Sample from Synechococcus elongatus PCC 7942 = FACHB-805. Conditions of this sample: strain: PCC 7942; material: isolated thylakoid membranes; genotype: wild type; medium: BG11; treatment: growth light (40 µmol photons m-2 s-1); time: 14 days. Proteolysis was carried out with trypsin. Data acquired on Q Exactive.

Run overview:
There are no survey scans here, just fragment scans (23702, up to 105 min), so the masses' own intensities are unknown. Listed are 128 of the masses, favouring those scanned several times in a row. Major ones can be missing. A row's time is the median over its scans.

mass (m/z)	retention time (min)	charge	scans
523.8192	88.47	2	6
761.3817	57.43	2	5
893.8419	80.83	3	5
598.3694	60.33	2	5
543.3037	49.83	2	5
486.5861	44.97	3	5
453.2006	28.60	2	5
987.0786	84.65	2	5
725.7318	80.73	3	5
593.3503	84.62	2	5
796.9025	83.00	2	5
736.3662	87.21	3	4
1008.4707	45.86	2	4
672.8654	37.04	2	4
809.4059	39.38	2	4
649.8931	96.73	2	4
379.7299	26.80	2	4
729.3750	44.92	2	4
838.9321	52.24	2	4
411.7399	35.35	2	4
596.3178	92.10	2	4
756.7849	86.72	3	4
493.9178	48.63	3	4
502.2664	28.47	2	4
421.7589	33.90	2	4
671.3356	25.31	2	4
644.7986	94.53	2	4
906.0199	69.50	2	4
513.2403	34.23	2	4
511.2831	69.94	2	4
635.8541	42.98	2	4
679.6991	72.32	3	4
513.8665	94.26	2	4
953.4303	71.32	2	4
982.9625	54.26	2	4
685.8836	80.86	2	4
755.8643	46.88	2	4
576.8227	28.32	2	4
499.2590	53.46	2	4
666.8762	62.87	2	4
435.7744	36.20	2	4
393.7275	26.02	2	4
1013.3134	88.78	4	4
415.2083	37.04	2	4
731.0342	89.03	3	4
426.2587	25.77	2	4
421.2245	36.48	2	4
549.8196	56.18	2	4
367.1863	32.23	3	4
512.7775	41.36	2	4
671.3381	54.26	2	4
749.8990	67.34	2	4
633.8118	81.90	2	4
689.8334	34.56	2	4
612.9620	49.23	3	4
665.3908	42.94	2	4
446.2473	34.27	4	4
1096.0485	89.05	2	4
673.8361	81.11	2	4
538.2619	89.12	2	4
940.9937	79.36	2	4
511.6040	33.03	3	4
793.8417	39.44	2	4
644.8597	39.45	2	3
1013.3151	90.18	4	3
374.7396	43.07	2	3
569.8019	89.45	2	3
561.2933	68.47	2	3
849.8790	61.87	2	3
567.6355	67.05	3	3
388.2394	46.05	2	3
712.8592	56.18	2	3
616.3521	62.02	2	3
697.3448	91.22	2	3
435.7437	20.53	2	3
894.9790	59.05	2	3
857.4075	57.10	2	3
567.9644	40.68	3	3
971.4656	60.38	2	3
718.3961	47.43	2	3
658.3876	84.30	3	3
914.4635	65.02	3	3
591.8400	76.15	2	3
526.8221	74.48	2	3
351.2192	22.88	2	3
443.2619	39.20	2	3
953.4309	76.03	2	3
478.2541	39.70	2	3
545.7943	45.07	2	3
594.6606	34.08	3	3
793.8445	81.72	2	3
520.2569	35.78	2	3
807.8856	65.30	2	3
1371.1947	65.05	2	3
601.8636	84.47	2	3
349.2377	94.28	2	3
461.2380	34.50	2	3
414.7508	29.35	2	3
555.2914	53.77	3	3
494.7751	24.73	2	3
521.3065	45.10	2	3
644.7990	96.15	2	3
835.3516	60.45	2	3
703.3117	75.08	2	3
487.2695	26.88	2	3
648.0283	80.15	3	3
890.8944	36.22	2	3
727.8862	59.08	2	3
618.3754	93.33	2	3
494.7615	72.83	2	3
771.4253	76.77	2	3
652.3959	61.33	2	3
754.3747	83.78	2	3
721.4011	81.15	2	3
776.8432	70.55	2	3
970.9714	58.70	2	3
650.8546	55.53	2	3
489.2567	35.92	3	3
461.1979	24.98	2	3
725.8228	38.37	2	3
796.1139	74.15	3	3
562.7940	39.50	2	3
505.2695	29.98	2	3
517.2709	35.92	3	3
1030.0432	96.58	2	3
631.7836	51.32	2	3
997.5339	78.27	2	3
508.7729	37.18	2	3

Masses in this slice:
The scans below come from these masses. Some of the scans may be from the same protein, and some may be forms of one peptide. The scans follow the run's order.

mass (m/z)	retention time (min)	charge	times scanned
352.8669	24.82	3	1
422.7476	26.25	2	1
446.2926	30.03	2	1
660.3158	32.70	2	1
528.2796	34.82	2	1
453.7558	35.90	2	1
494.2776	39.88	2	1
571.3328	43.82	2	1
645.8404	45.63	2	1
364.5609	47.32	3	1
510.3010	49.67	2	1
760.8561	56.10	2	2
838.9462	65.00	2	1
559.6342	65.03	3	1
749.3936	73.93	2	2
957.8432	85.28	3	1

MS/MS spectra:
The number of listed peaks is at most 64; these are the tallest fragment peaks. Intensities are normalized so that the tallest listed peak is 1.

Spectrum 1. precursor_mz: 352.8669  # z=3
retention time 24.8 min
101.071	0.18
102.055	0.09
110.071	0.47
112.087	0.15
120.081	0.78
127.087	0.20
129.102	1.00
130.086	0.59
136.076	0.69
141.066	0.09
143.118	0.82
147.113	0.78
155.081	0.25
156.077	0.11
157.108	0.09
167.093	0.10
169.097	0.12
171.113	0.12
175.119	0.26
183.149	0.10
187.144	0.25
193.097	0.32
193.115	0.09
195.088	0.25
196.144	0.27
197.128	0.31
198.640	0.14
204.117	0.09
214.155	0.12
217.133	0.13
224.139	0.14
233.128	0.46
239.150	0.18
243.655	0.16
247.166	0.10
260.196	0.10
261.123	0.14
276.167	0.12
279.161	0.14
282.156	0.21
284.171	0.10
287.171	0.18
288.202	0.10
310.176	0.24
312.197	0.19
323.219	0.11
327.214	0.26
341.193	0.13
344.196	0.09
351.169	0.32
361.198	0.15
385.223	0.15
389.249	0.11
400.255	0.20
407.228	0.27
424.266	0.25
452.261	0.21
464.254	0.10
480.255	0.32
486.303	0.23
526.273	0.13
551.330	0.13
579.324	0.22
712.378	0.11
Best hit: AVRPPEPYK [0.99]
Protein: Large ribosomal subunit protein uL6 (rplF, Q31L21)
Labelled peaks:
- imm E, 102.055
- imm R-NH3, 112.087
- y1-H2O, 129.102
- y1-NH3, 130.086
- imm Y, 136.076
- a2, 143.118
- y1, 147.113
- b2, 171.113
- y3++, 204.117
- y2, 310.176
- b3, 327.214
- y3, 407.228
- b4, 424.266
- RPPE internal, 480.255

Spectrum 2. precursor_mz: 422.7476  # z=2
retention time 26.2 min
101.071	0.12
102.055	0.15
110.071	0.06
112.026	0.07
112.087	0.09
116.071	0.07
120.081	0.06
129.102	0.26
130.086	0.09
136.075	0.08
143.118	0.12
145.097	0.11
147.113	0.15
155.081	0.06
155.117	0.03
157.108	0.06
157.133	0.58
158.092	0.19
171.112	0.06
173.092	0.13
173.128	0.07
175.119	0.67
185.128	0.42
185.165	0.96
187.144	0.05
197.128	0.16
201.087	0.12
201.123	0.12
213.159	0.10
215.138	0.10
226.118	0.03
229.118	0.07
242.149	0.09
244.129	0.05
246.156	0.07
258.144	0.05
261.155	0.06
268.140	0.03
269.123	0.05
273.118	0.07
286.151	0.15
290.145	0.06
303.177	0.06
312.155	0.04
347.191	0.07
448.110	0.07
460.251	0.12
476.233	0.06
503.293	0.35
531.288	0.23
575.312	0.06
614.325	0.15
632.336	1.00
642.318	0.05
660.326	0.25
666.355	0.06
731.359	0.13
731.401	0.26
Best hit: IVESLQR [0.98]
Protein: Calcium-transporting ATPase (pacL, P37278)
Labelled peaks:
- imm Q, 101.071
- imm E, 102.055
- imm R-NH3, 112.087
- y1-H2O, 157.108
- y1-NH3, 158.092
- SL-CO internal, 173.128
- y1, 175.119
- a2, 185.165
- SL internal, 201.123
- b2, 213.159
- VE internal, 229.118
- LQ internal, 242.149
- y2-NH3, 286.151
- y2, 303.177
- y4, 503.293
- y5-H2O, 614.325
- y5, 632.336
- y6, 731.401

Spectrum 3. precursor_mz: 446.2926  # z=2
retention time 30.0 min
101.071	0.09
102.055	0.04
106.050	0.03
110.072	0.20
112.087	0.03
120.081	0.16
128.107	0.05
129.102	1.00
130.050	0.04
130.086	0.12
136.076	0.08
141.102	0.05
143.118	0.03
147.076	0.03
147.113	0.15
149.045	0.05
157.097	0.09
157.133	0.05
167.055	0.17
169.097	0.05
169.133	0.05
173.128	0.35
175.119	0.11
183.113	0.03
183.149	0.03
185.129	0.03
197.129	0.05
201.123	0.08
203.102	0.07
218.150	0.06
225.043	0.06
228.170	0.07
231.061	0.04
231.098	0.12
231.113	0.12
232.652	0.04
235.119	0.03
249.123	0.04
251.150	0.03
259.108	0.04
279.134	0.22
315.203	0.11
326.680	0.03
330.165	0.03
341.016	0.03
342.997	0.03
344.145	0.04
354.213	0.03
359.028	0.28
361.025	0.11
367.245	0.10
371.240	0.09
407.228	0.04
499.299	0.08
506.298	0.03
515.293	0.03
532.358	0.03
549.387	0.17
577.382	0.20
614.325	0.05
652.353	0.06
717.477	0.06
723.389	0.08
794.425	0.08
Best hit: RPIPIPAK [0.90]
Protein: Large ribosomal subunit protein uL6 (rplF, Q31L21)
Labelled peaks:
- imm R-NH3, 112.087
- y1-H2O, 129.102
- y1-NH3, 130.086
- y1, 147.113
- y2-NH3, 201.123
- y2, 218.150
- b4++, 232.652
- y3, 315.203
- b3, 367.245
- a5, 549.387
- b5, 577.382

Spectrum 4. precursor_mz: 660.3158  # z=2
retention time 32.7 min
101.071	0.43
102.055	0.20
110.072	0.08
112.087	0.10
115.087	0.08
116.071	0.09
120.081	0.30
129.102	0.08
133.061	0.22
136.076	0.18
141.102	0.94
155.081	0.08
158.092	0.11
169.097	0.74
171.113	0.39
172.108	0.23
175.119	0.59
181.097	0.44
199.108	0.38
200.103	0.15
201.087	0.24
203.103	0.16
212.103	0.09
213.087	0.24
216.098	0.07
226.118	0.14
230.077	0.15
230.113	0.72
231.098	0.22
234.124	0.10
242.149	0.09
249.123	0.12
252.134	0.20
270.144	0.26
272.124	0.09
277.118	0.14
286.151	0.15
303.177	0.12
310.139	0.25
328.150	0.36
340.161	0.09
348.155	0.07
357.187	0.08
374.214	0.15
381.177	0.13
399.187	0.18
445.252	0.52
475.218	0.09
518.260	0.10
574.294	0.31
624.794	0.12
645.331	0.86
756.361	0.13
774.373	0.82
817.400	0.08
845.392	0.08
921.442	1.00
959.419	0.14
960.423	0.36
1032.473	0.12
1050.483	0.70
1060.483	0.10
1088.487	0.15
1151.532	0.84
Best hit: APTEFEAEAAQR [0.99]
Protein: Transcriptional regulator, XRE family (Synpcc7942_0077, Q31S60)
Labelled peaks:
- imm Q, 101.071
- imm E, 102.055
- imm R-NH3, 112.087
- imm F, 120.081
- a2, 141.102
- y1-NH3, 158.092
- b2, 169.097
- PT-CO internal, 171.113
- AQ-CO internal, 172.108
- y1, 175.119
- PT-H2O internal, 181.097
- PT internal, 199.108
- AQ internal, 200.103
- EA internal, 201.087
- TE-CO internal, 203.103
- TE-H2O internal, 213.087
- TE internal, 231.098
- a3, 242.149
- EF-CO internal, 249.123
- b3-H2O, 252.134
- b3, 270.144
- AEA internal, 272.124
- EF internal, 277.118
- y2-NH3, 286.151
- y2, 303.177
- PTE-H2O internal, 310.139
- PTE internal, 328.150
- FEA internal, 348.155
- y3-NH3, 357.187
- y3, 374.214
- b4-H2O, 381.177
- b4, 399.187
- y4, 445.252
- PTEF internal, 475.218
- y5, 574.294
- y11++, 624.794
- y6, 645.331
- y7-H2O, 756.361
- y7, 774.373
- y8, 921.442
- y9-H2O, 1032.473
- y9, 1050.483
- y10, 1151.532

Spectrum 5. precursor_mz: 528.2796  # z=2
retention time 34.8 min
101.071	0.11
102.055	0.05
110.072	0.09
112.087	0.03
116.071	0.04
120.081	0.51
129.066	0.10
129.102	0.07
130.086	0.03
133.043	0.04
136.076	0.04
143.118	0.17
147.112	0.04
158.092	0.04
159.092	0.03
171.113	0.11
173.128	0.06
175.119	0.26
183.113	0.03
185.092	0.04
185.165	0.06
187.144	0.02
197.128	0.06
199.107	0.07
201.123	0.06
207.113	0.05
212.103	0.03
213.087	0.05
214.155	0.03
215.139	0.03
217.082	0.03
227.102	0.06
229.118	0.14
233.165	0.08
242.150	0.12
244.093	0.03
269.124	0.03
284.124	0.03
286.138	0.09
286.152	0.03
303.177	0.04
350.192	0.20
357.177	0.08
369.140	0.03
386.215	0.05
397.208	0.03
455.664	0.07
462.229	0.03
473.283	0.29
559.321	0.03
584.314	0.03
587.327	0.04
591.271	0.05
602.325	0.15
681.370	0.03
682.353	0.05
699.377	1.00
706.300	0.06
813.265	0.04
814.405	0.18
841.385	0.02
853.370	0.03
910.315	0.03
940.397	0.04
Best hit: AGIDPEGLQR [0.99]
Protein: Calcium-transporting ATPase (pacL, P37278)
Labelled peaks:
- a2, 101.071
- imm E, 102.055
- imm R-NH3, 112.087
- b2, 129.066
- GI-CO internal, 143.118
- y1-NH3, 158.092
- GI internal, 171.113
- y1, 175.119
- DP-CO internal, 185.092
- PE-CO internal, 199.107
- ID-CO internal, 201.123
- DP internal, 213.087
- a3, 214.155
- PE internal, 227.102
- ID internal, 229.118
- b3, 242.150
- PEG internal, 284.124
- GID internal, 286.138
- y2-NH3, 286.152
- y2, 303.177
- y6++, 350.192
- b4, 357.177
- PEGL internal, 397.208
- y4, 473.283
- y5-H2O, 584.314
- y5, 602.325
- y6-H2O, 681.370
- y6-NH3, 682.353
- y6, 699.377
- y7, 814.405

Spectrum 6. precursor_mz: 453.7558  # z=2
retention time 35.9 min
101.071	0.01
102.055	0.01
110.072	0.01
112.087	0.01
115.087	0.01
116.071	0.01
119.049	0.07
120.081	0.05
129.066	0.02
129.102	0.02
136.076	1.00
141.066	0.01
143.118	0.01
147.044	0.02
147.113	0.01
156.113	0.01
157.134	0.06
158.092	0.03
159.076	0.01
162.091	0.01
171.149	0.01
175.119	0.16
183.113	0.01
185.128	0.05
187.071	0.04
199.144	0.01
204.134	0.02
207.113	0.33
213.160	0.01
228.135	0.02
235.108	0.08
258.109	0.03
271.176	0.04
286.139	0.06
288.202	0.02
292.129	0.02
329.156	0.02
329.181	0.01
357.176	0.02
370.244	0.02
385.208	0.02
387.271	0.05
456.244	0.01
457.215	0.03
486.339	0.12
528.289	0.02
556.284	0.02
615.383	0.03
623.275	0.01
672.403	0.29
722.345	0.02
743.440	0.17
Best hit: YAGEVVLR [0.99]
Protein: Large ribosomal subunit protein uL6 (rplF, Q31L21)
Labelled peaks:
- AG-CO internal, 101.071
- imm E, 102.055
- imm R-NH3, 112.087
- AG internal, 129.066
- imm Y, 136.076
- y1-NH3, 158.092
- GE-CO internal, 159.076
- VV-CO internal, 171.149
- y1, 175.119
- GE internal, 187.071
- VV internal, 199.144
- a2, 207.113
- VL internal, 213.160
- b2, 235.108
- AGE internal, 258.109
- y2-NH3, 271.176
- GEV internal, 286.139
- y2, 288.202
- b3, 292.129
- AGEV internal, 357.176
- y3-NH3, 370.244
- GEVV internal, 385.208
- y3, 387.271
- y4, 486.339
- y5, 615.383
- y6, 672.403
- y7, 743.440

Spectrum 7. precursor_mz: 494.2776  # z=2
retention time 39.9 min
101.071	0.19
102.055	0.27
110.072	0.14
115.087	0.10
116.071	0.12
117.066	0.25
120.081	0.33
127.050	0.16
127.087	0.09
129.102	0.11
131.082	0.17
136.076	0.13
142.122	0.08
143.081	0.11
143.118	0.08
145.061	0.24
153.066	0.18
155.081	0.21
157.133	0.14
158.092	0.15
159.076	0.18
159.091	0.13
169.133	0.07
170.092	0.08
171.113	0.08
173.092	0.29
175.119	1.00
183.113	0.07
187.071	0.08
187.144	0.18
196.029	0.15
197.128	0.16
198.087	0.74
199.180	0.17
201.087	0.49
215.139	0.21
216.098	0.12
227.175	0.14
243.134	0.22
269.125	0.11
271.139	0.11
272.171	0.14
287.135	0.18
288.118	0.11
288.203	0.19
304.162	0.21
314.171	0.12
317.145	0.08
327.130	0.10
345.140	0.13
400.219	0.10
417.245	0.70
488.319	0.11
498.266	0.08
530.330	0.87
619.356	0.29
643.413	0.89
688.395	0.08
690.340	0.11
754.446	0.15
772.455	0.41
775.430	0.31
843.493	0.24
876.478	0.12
Best hit: GSAELILER [0.99]
Protein: Calcium-transporting ATPase (pacL, P37278)
Labelled peaks:
- imm E, 102.055
- a2, 117.066
- b2-H2O, 127.050
- SA-CO internal, 131.082
- b2, 145.061
- y1-NH3, 158.092
- SA internal, 159.076
- AE-CO internal, 173.092
- y1, 175.119
- b3-H2O, 198.087
- LI-CO internal, 199.180
- AE internal, 201.087
- EL-CO internal, 215.139
- b3, 216.098
- LI internal, 227.175
- EL internal, 243.134
- y2-NH3, 287.135
- SAE internal, 288.118
- y2, 304.162
- AEL internal, 314.171
- a4, 317.145
- b4-H2O, 327.130
- b4, 345.140
- y3-NH3, 400.219
- y3, 417.245
- y4, 530.330
- y5, 643.413
- y6-H2O, 754.446
- y6, 772.455
- y7, 843.493

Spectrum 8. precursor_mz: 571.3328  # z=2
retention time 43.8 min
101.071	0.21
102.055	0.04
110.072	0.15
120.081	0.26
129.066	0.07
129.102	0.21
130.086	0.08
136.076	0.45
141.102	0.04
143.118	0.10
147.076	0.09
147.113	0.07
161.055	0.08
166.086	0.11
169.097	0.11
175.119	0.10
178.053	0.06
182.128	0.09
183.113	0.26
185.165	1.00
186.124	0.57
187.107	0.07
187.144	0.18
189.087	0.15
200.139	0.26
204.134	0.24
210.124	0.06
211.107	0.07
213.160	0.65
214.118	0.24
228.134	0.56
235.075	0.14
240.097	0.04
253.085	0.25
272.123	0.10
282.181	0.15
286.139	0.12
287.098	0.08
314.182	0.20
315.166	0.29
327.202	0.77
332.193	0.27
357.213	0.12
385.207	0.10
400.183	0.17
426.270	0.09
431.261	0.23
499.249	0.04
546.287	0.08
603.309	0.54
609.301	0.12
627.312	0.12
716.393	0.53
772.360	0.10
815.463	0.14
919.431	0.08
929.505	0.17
Best hit: VLNVIGDVQGK [0.99]
Protein: Ribose-phosphate pyrophosphokinase (prs, Q59988)
Labelled peaks:
- imm Q, 101.071
- y1-H2O, 129.102
- y1-NH3, 130.086
- y1, 147.113
- a2, 185.165
- y2-H2O, 186.124
- y2-NH3, 187.107
- LN-CO internal, 200.139
- y2, 204.134
- b2, 213.160
- NV internal, 214.118
- LN internal, 228.134
- GDV internal, 272.123
- IGD internal, 286.139
- y3-H2O, 314.182
- y3-NH3, 315.166
- b3, 327.202
- y3, 332.193
- VIGD internal, 385.207
- GDVQ internal, 400.183
- b4, 426.270
- y4, 431.261
- y5, 546.287
- y6, 603.309
- y7, 716.393
- y8, 815.463
- y9, 929.505

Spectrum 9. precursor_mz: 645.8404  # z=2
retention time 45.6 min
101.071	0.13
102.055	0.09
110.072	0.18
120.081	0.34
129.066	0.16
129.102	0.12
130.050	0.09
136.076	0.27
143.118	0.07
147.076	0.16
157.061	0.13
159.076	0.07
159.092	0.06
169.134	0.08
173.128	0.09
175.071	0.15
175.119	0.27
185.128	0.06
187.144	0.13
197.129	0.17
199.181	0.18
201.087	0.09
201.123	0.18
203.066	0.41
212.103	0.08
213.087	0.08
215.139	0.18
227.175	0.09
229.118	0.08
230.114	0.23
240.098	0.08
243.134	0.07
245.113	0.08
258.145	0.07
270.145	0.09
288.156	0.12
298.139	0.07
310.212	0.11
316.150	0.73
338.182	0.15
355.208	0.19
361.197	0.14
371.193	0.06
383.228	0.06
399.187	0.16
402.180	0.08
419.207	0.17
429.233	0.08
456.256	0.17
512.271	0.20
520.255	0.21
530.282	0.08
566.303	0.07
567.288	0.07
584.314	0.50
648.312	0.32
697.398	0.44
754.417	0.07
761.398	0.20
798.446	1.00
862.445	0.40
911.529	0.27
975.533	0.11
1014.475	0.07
Best hit: SDLLTIQTPM[Oxidation]R [0.99]
Protein: Calcium-transporting ATPase (pacL, P37278)
Labelled peaks:
- imm Q, 101.071
- a2, 175.071
- y1, 175.119
- b2, 203.066
- a3, 288.156
- b3-H2O, 298.139
- b3, 316.150
- y3-CH4SO, 355.208
- y3-NH3, 402.180
- y3, 419.207
- b4, 429.233
- y4-CH4SO, 456.256
- b5-H2O, 512.271
- y4, 520.255
- b5, 530.282
- y5-CH4SO, 584.314
- y5, 648.312
- y6-CH4SO, 697.398
- y6, 761.398
- y7-CH4SO, 798.446
- y7, 862.445
- y8-CH4SO, 911.529
- y8, 975.533

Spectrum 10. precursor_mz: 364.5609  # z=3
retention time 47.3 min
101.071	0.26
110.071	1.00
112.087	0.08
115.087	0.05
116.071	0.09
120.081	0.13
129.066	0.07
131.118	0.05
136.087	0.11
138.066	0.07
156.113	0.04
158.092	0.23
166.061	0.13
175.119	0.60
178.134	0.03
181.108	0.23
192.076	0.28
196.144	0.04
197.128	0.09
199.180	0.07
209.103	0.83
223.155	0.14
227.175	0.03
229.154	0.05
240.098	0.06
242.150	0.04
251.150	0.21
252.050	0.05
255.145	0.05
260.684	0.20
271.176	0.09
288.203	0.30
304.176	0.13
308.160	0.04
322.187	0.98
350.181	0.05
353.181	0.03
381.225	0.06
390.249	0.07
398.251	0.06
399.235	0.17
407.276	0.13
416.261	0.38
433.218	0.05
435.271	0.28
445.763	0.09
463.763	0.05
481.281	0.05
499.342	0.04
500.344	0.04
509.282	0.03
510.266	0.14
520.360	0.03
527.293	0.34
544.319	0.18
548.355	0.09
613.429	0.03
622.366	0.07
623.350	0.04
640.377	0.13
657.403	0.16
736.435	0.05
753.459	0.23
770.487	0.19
Best hit: LAHLLQQLR [0.99]
Protein: Transcriptional regulator, XRE family (Synpcc7942_0077, Q31S60)
Labelled peaks:
- imm Q, 101.071
- imm H, 110.071
- imm R-NH3, 112.087
- y1-NH3, 158.092
- y1, 175.119
- AH-CO internal, 181.108
- LL-CO internal, 199.180
- AH internal, 209.103
- HL-CO internal, 223.155
- LL internal, 227.175
- LQ internal, 242.150
- HL internal, 251.150
- y2-NH3, 271.176
- y2, 288.203
- b3-H2O, 304.176
- b3, 322.187
- y3-H2O, 398.251
- y3-NH3, 399.235
- a4, 407.276
- y3, 416.261
- b4, 435.271
- y7-NH3++, 445.763
- y8-NH3++, 481.281
- a5, 520.360
- y4-NH3, 527.293
- y4, 544.319
- b5, 548.355
- y5-NH3, 640.377
- y5, 657.403
- y6-NH3, 753.459
- y6, 770.487

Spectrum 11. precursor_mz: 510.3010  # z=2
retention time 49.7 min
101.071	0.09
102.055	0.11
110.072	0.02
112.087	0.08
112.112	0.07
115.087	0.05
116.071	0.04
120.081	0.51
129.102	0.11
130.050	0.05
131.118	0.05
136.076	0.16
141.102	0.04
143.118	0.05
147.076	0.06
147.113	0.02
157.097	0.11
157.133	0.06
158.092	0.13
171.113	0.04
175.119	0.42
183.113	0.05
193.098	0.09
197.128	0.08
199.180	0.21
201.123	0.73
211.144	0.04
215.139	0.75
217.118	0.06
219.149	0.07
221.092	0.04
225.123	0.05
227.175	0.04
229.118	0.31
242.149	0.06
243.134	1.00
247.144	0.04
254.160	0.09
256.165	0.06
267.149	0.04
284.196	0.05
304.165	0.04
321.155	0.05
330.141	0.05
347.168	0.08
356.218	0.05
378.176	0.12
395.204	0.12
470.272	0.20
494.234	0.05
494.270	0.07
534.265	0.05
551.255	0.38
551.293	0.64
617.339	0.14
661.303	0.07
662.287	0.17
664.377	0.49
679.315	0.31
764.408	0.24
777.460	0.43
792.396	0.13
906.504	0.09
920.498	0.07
Best hit: LEIIGVGYR [0.90]
Protein: Large ribosomal subunit protein uL6 (rplF, Q31L21)
Labelled peaks:
- imm E, 102.055
- imm R-NH3, 112.087
- GV-CO internal, 129.102
- imm Y, 136.076
- IG-CO internal, 143.118
- GV internal, 157.097
- y1-NH3, 158.092
- IG internal, 171.113
- y1, 175.119
- GY-CO internal, 193.098
- II-CO internal, 199.180
- a2, 215.139
- GY internal, 221.092
- b2-H2O, 225.123
- II internal, 227.175
- b2, 243.134
- IIG internal, 284.196
- y2-NH3, 321.155
- b3, 356.218
- y3-NH3, 378.176
- y3, 395.204
- y4, 494.270
- y5-NH3, 534.265
- y5, 551.293
- y6, 664.377
- y7, 777.460
- y8, 906.504

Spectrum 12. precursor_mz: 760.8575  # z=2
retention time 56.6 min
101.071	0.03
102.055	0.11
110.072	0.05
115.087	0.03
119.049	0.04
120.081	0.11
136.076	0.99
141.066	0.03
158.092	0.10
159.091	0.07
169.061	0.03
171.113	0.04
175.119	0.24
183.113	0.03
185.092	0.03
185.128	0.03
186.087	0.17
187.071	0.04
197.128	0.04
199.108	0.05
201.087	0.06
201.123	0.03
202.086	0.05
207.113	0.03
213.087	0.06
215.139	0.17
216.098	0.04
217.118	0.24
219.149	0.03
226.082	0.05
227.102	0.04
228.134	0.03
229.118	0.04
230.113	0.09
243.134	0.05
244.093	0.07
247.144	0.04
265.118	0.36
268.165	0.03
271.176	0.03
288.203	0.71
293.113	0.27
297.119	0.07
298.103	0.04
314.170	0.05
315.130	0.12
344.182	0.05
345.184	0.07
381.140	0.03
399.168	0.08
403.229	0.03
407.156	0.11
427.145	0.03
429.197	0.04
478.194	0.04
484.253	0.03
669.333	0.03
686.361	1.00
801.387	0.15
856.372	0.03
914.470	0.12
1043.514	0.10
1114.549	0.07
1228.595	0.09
Best hit: YENAEIDPWDIR [0.99]
Protein: Transcriptional regulator, XRE family (Synpcc7942_0077, Q31S60)
Labelled peaks:
- imm E, 102.055
- imm Y, 136.076
- y1-NH3, 158.092
- imm W, 159.091
- y1, 175.119
- DP-CO internal, 185.092
- NA internal, 186.087
- AE internal, 201.087
- ID-CO internal, 201.123
- DP internal, 213.087
- EI-CO internal, 215.139
- EN-CO internal, 216.098
- EN-H2O internal, 226.082
- ID internal, 229.118
- EI internal, 243.134
- EN internal, 244.093
- a2, 265.118
- y2-NH3, 271.176
- y2, 288.203
- b2, 293.113
- ENA-H2O internal, 297.119
- AEI internal, 314.170
- ENA internal, 315.130
- DPW internal, 399.168
- y3, 403.229
- b3, 407.156
- AEID internal, 429.197
- b4, 478.194
- y5-NH3, 669.333
- y5, 686.361
- y6, 801.387
- y7, 914.470
- y8, 1043.514
- y9, 1114.549
- y10, 1228.595

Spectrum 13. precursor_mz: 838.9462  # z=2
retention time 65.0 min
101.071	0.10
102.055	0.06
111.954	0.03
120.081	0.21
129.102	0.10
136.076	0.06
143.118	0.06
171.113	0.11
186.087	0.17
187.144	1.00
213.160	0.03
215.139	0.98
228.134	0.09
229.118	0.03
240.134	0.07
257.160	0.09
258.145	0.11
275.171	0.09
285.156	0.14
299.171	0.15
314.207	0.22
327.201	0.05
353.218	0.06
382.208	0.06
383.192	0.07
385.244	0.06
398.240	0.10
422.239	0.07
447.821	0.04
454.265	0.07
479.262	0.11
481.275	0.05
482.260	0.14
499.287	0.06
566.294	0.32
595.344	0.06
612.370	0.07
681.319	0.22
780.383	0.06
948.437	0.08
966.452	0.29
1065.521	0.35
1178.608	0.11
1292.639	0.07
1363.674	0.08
Best hit: TLVANLVEGVDSGFQK [0.99]
Protein: Large ribosomal subunit protein uL6 (rplF, Q31L21)
Labelled peaks:
- imm Q, 101.071
- imm E, 102.055
- imm F, 120.081
- y1-H2O, 129.102
- VA-CO internal, 143.118
- VA internal, 171.113
- AN internal, 186.087
- a2, 187.144
- LV internal, 213.160
- b2, 215.139
- NL internal, 228.134
- VE internal, 229.118
- y2-H2O, 257.160
- y2-NH3, 258.145
- y2, 275.171
- VAN internal, 285.156
- ANL internal, 299.171
- b3, 314.207
- NLV internal, 327.201
- b4, 385.244
- LVAN internal, 398.240
- y3, 422.239
- y4, 479.262
- b5-H2O, 481.275
- b5-NH3, 482.260
- b5, 499.287
- y5, 566.294
- b6-NH3, 595.344
- b6, 612.370
- y6, 681.319
- y7, 780.383
- y9-H2O, 948.437
- y9, 966.452
- y10, 1065.521
- y11, 1178.608
- y12, 1292.639
- y13, 1363.674

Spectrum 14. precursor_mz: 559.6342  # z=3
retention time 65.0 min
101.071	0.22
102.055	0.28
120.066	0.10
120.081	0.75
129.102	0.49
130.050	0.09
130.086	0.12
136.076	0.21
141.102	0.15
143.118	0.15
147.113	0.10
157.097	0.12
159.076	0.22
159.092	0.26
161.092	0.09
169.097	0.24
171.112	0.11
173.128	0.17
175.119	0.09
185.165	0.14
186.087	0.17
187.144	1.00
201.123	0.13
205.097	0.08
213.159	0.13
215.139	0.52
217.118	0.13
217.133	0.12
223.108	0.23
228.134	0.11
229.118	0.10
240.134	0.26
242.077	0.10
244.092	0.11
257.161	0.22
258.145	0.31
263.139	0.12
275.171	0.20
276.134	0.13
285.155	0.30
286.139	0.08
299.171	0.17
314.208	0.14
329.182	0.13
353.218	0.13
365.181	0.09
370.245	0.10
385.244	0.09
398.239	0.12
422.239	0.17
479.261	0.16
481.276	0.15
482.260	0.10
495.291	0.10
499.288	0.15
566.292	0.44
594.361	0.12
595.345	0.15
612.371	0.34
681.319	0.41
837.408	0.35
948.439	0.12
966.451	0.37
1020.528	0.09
Same neutral mass as scan 13, at another charge and at about the same time. Shared peaks include scan 13's b5, b6, y2, y3, y4, y5, y6 and y9.
Best hit: TLVANLVEGVDSGFQK [0.99]
Protein: Large ribosomal subunit protein uL6 (rplF, Q31L21)
Labelled peaks:
- imm Q, 101.071
- imm E, 102.055
- imm F, 120.081
- y1-H2O, 129.102
- y1-NH3, 130.086
- VA-CO internal, 143.118
- y1, 147.113
- GV internal, 157.097
- VA internal, 171.112
- LV-CO internal, 185.165
- AN internal, 186.087
- a2, 187.144
- VE-CO internal, 201.123
- GF internal, 205.097
- LV internal, 213.159
- b2, 215.139
- NL internal, 228.134
- VE internal, 229.118
- y4++, 240.134
- y2-H2O, 257.161
- y2-NH3, 258.145
- y2, 275.171
- FQ internal, 276.134
- VAN internal, 285.155
- VEG internal, 286.139
- ANL internal, 299.171
- b3, 314.208
- b4, 385.244
- LVAN internal, 398.239
- y3, 422.239
- y4, 479.261
- b5-H2O, 481.276
- b5-NH3, 482.260
- b5, 499.288
- y5, 566.292
- b6-H2O, 594.361
- b6-NH3, 595.345
- b6, 612.371
- y6, 681.319
- y8, 837.408
- y9-H2O, 948.439
- y9, 966.451

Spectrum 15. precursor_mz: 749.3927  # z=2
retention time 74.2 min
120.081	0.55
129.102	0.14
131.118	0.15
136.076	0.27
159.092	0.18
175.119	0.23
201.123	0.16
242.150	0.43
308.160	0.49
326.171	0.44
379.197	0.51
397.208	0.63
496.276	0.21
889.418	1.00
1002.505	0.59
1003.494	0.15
Best hit: [Gln->pyro-Glu]-QITAVLPYYGYAR [0.90]
Protein: Ribose-phosphate pyrophosphokinase (prs, Q59988)
Labelled peaks:
- imm Y, 136.076
- y1, 175.119
- b3-H2O, 308.160
- b3, 326.171
- b4-H2O, 379.197
- b4, 397.208
- b5, 496.276
- y7, 889.418
- y8, 1002.505

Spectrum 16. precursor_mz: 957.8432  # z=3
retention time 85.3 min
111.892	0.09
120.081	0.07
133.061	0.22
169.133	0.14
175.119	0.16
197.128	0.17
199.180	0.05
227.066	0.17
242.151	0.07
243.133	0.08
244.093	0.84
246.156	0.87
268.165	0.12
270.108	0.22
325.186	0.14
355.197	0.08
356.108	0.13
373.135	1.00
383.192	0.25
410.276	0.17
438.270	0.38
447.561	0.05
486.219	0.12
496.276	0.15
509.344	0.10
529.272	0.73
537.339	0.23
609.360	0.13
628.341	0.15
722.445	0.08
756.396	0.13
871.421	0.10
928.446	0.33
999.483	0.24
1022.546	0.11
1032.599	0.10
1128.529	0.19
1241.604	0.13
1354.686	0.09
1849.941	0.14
Best hit: DQEIPVAGLVPGDLILLEAGDQVPADAR [0.99]
Protein: Calcium-transporting ATPase (pacL, P37278)
Labelled peaks:
- PV-CO internal, 169.133
- y1, 175.119
- PV internal, 197.128
- b2-NH3, 227.066
- AGL internal, 242.151
- EI internal, 243.133
- b2, 244.093
- y2, 246.156
- PVA internal, 268.165
- PGD internal, 270.108
- QVP internal, 325.186
- b3-NH3, 356.108
- b3, 373.135
- PGDL internal, 383.192
- PVAGL internal, 438.270
- b4, 486.219
- PGDLI internal, 496.276
- y5, 529.272
- PVAGLV internal, 537.339
- PGDLIL internal, 609.360
- y6, 628.341
- y7, 756.396
- y8, 871.421
- y9, 928.446
- y10, 999.483
- b10, 1022.546
- y11, 1128.529
- y12, 1241.604
- y13, 1354.686

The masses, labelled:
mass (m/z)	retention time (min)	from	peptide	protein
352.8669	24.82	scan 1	AVRPPEPYK	rplF
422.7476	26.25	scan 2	IVESLQR	pacL
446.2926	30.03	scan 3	RPIPIPAK	rplF
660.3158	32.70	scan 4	APTEFEAEAAQR	Transcriptional regulator, XRE family (Q31S60)
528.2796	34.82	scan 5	AGIDPEGLQR	pacL
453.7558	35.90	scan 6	YAGEVVLR	rplF
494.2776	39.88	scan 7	GSAELILER	pacL
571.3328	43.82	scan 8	VLNVIGDVQGK	prs
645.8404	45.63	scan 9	SDLLTIQTPM[Oxidation]R	pacL
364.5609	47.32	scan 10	LAHLLQQLR	Transcriptional regulator, XRE family (Q31S60)
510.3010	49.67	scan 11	LEIIGVGYR	rplF
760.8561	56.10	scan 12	YENAEIDPWDIR	Transcriptional regulator, XRE family (Q31S60)
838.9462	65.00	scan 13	TLVANLVEGVDSGFQK	rplF
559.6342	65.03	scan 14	TLVANLVEGVDSGFQK	rplF
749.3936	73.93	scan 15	[Gln->pyro-Glu]-QITAVLPYYGYAR	prs
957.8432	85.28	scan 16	DQEIPVAGLVPGDLILLEAGDQVPADAR	pacL

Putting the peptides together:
- Scans 1, 3, 6, 11, 13 and 14: 5 peptides of Large ribosomal subunit protein uL6 (rplF, Q31L21). These scans cover residues 7-14, 70-85, 87-95, 150-158 and 164-171 of its 179 residues.
- Scans 2, 5, 7, 9 and 16: 5 peptides of Calcium-transporting ATPase (pacL, P37278). These scans cover residues 145-172, 437-446, 489-497, 645-651 and 852-862 of its 926 residues.
- Scans 4, 10 and 12: 3 peptides of Transcriptional regulator, XRE family (Synpcc7942_0077, Q31S60). These scans cover residues 2-13, 17-25 and 62-73 of its 229 residues.
- Scans 8 and 15: 2 peptides of Ribose-phosphate pyrophosphokinase (prs, Q59988). These scans cover residues 102-114 and 221-231 of its 331 residues.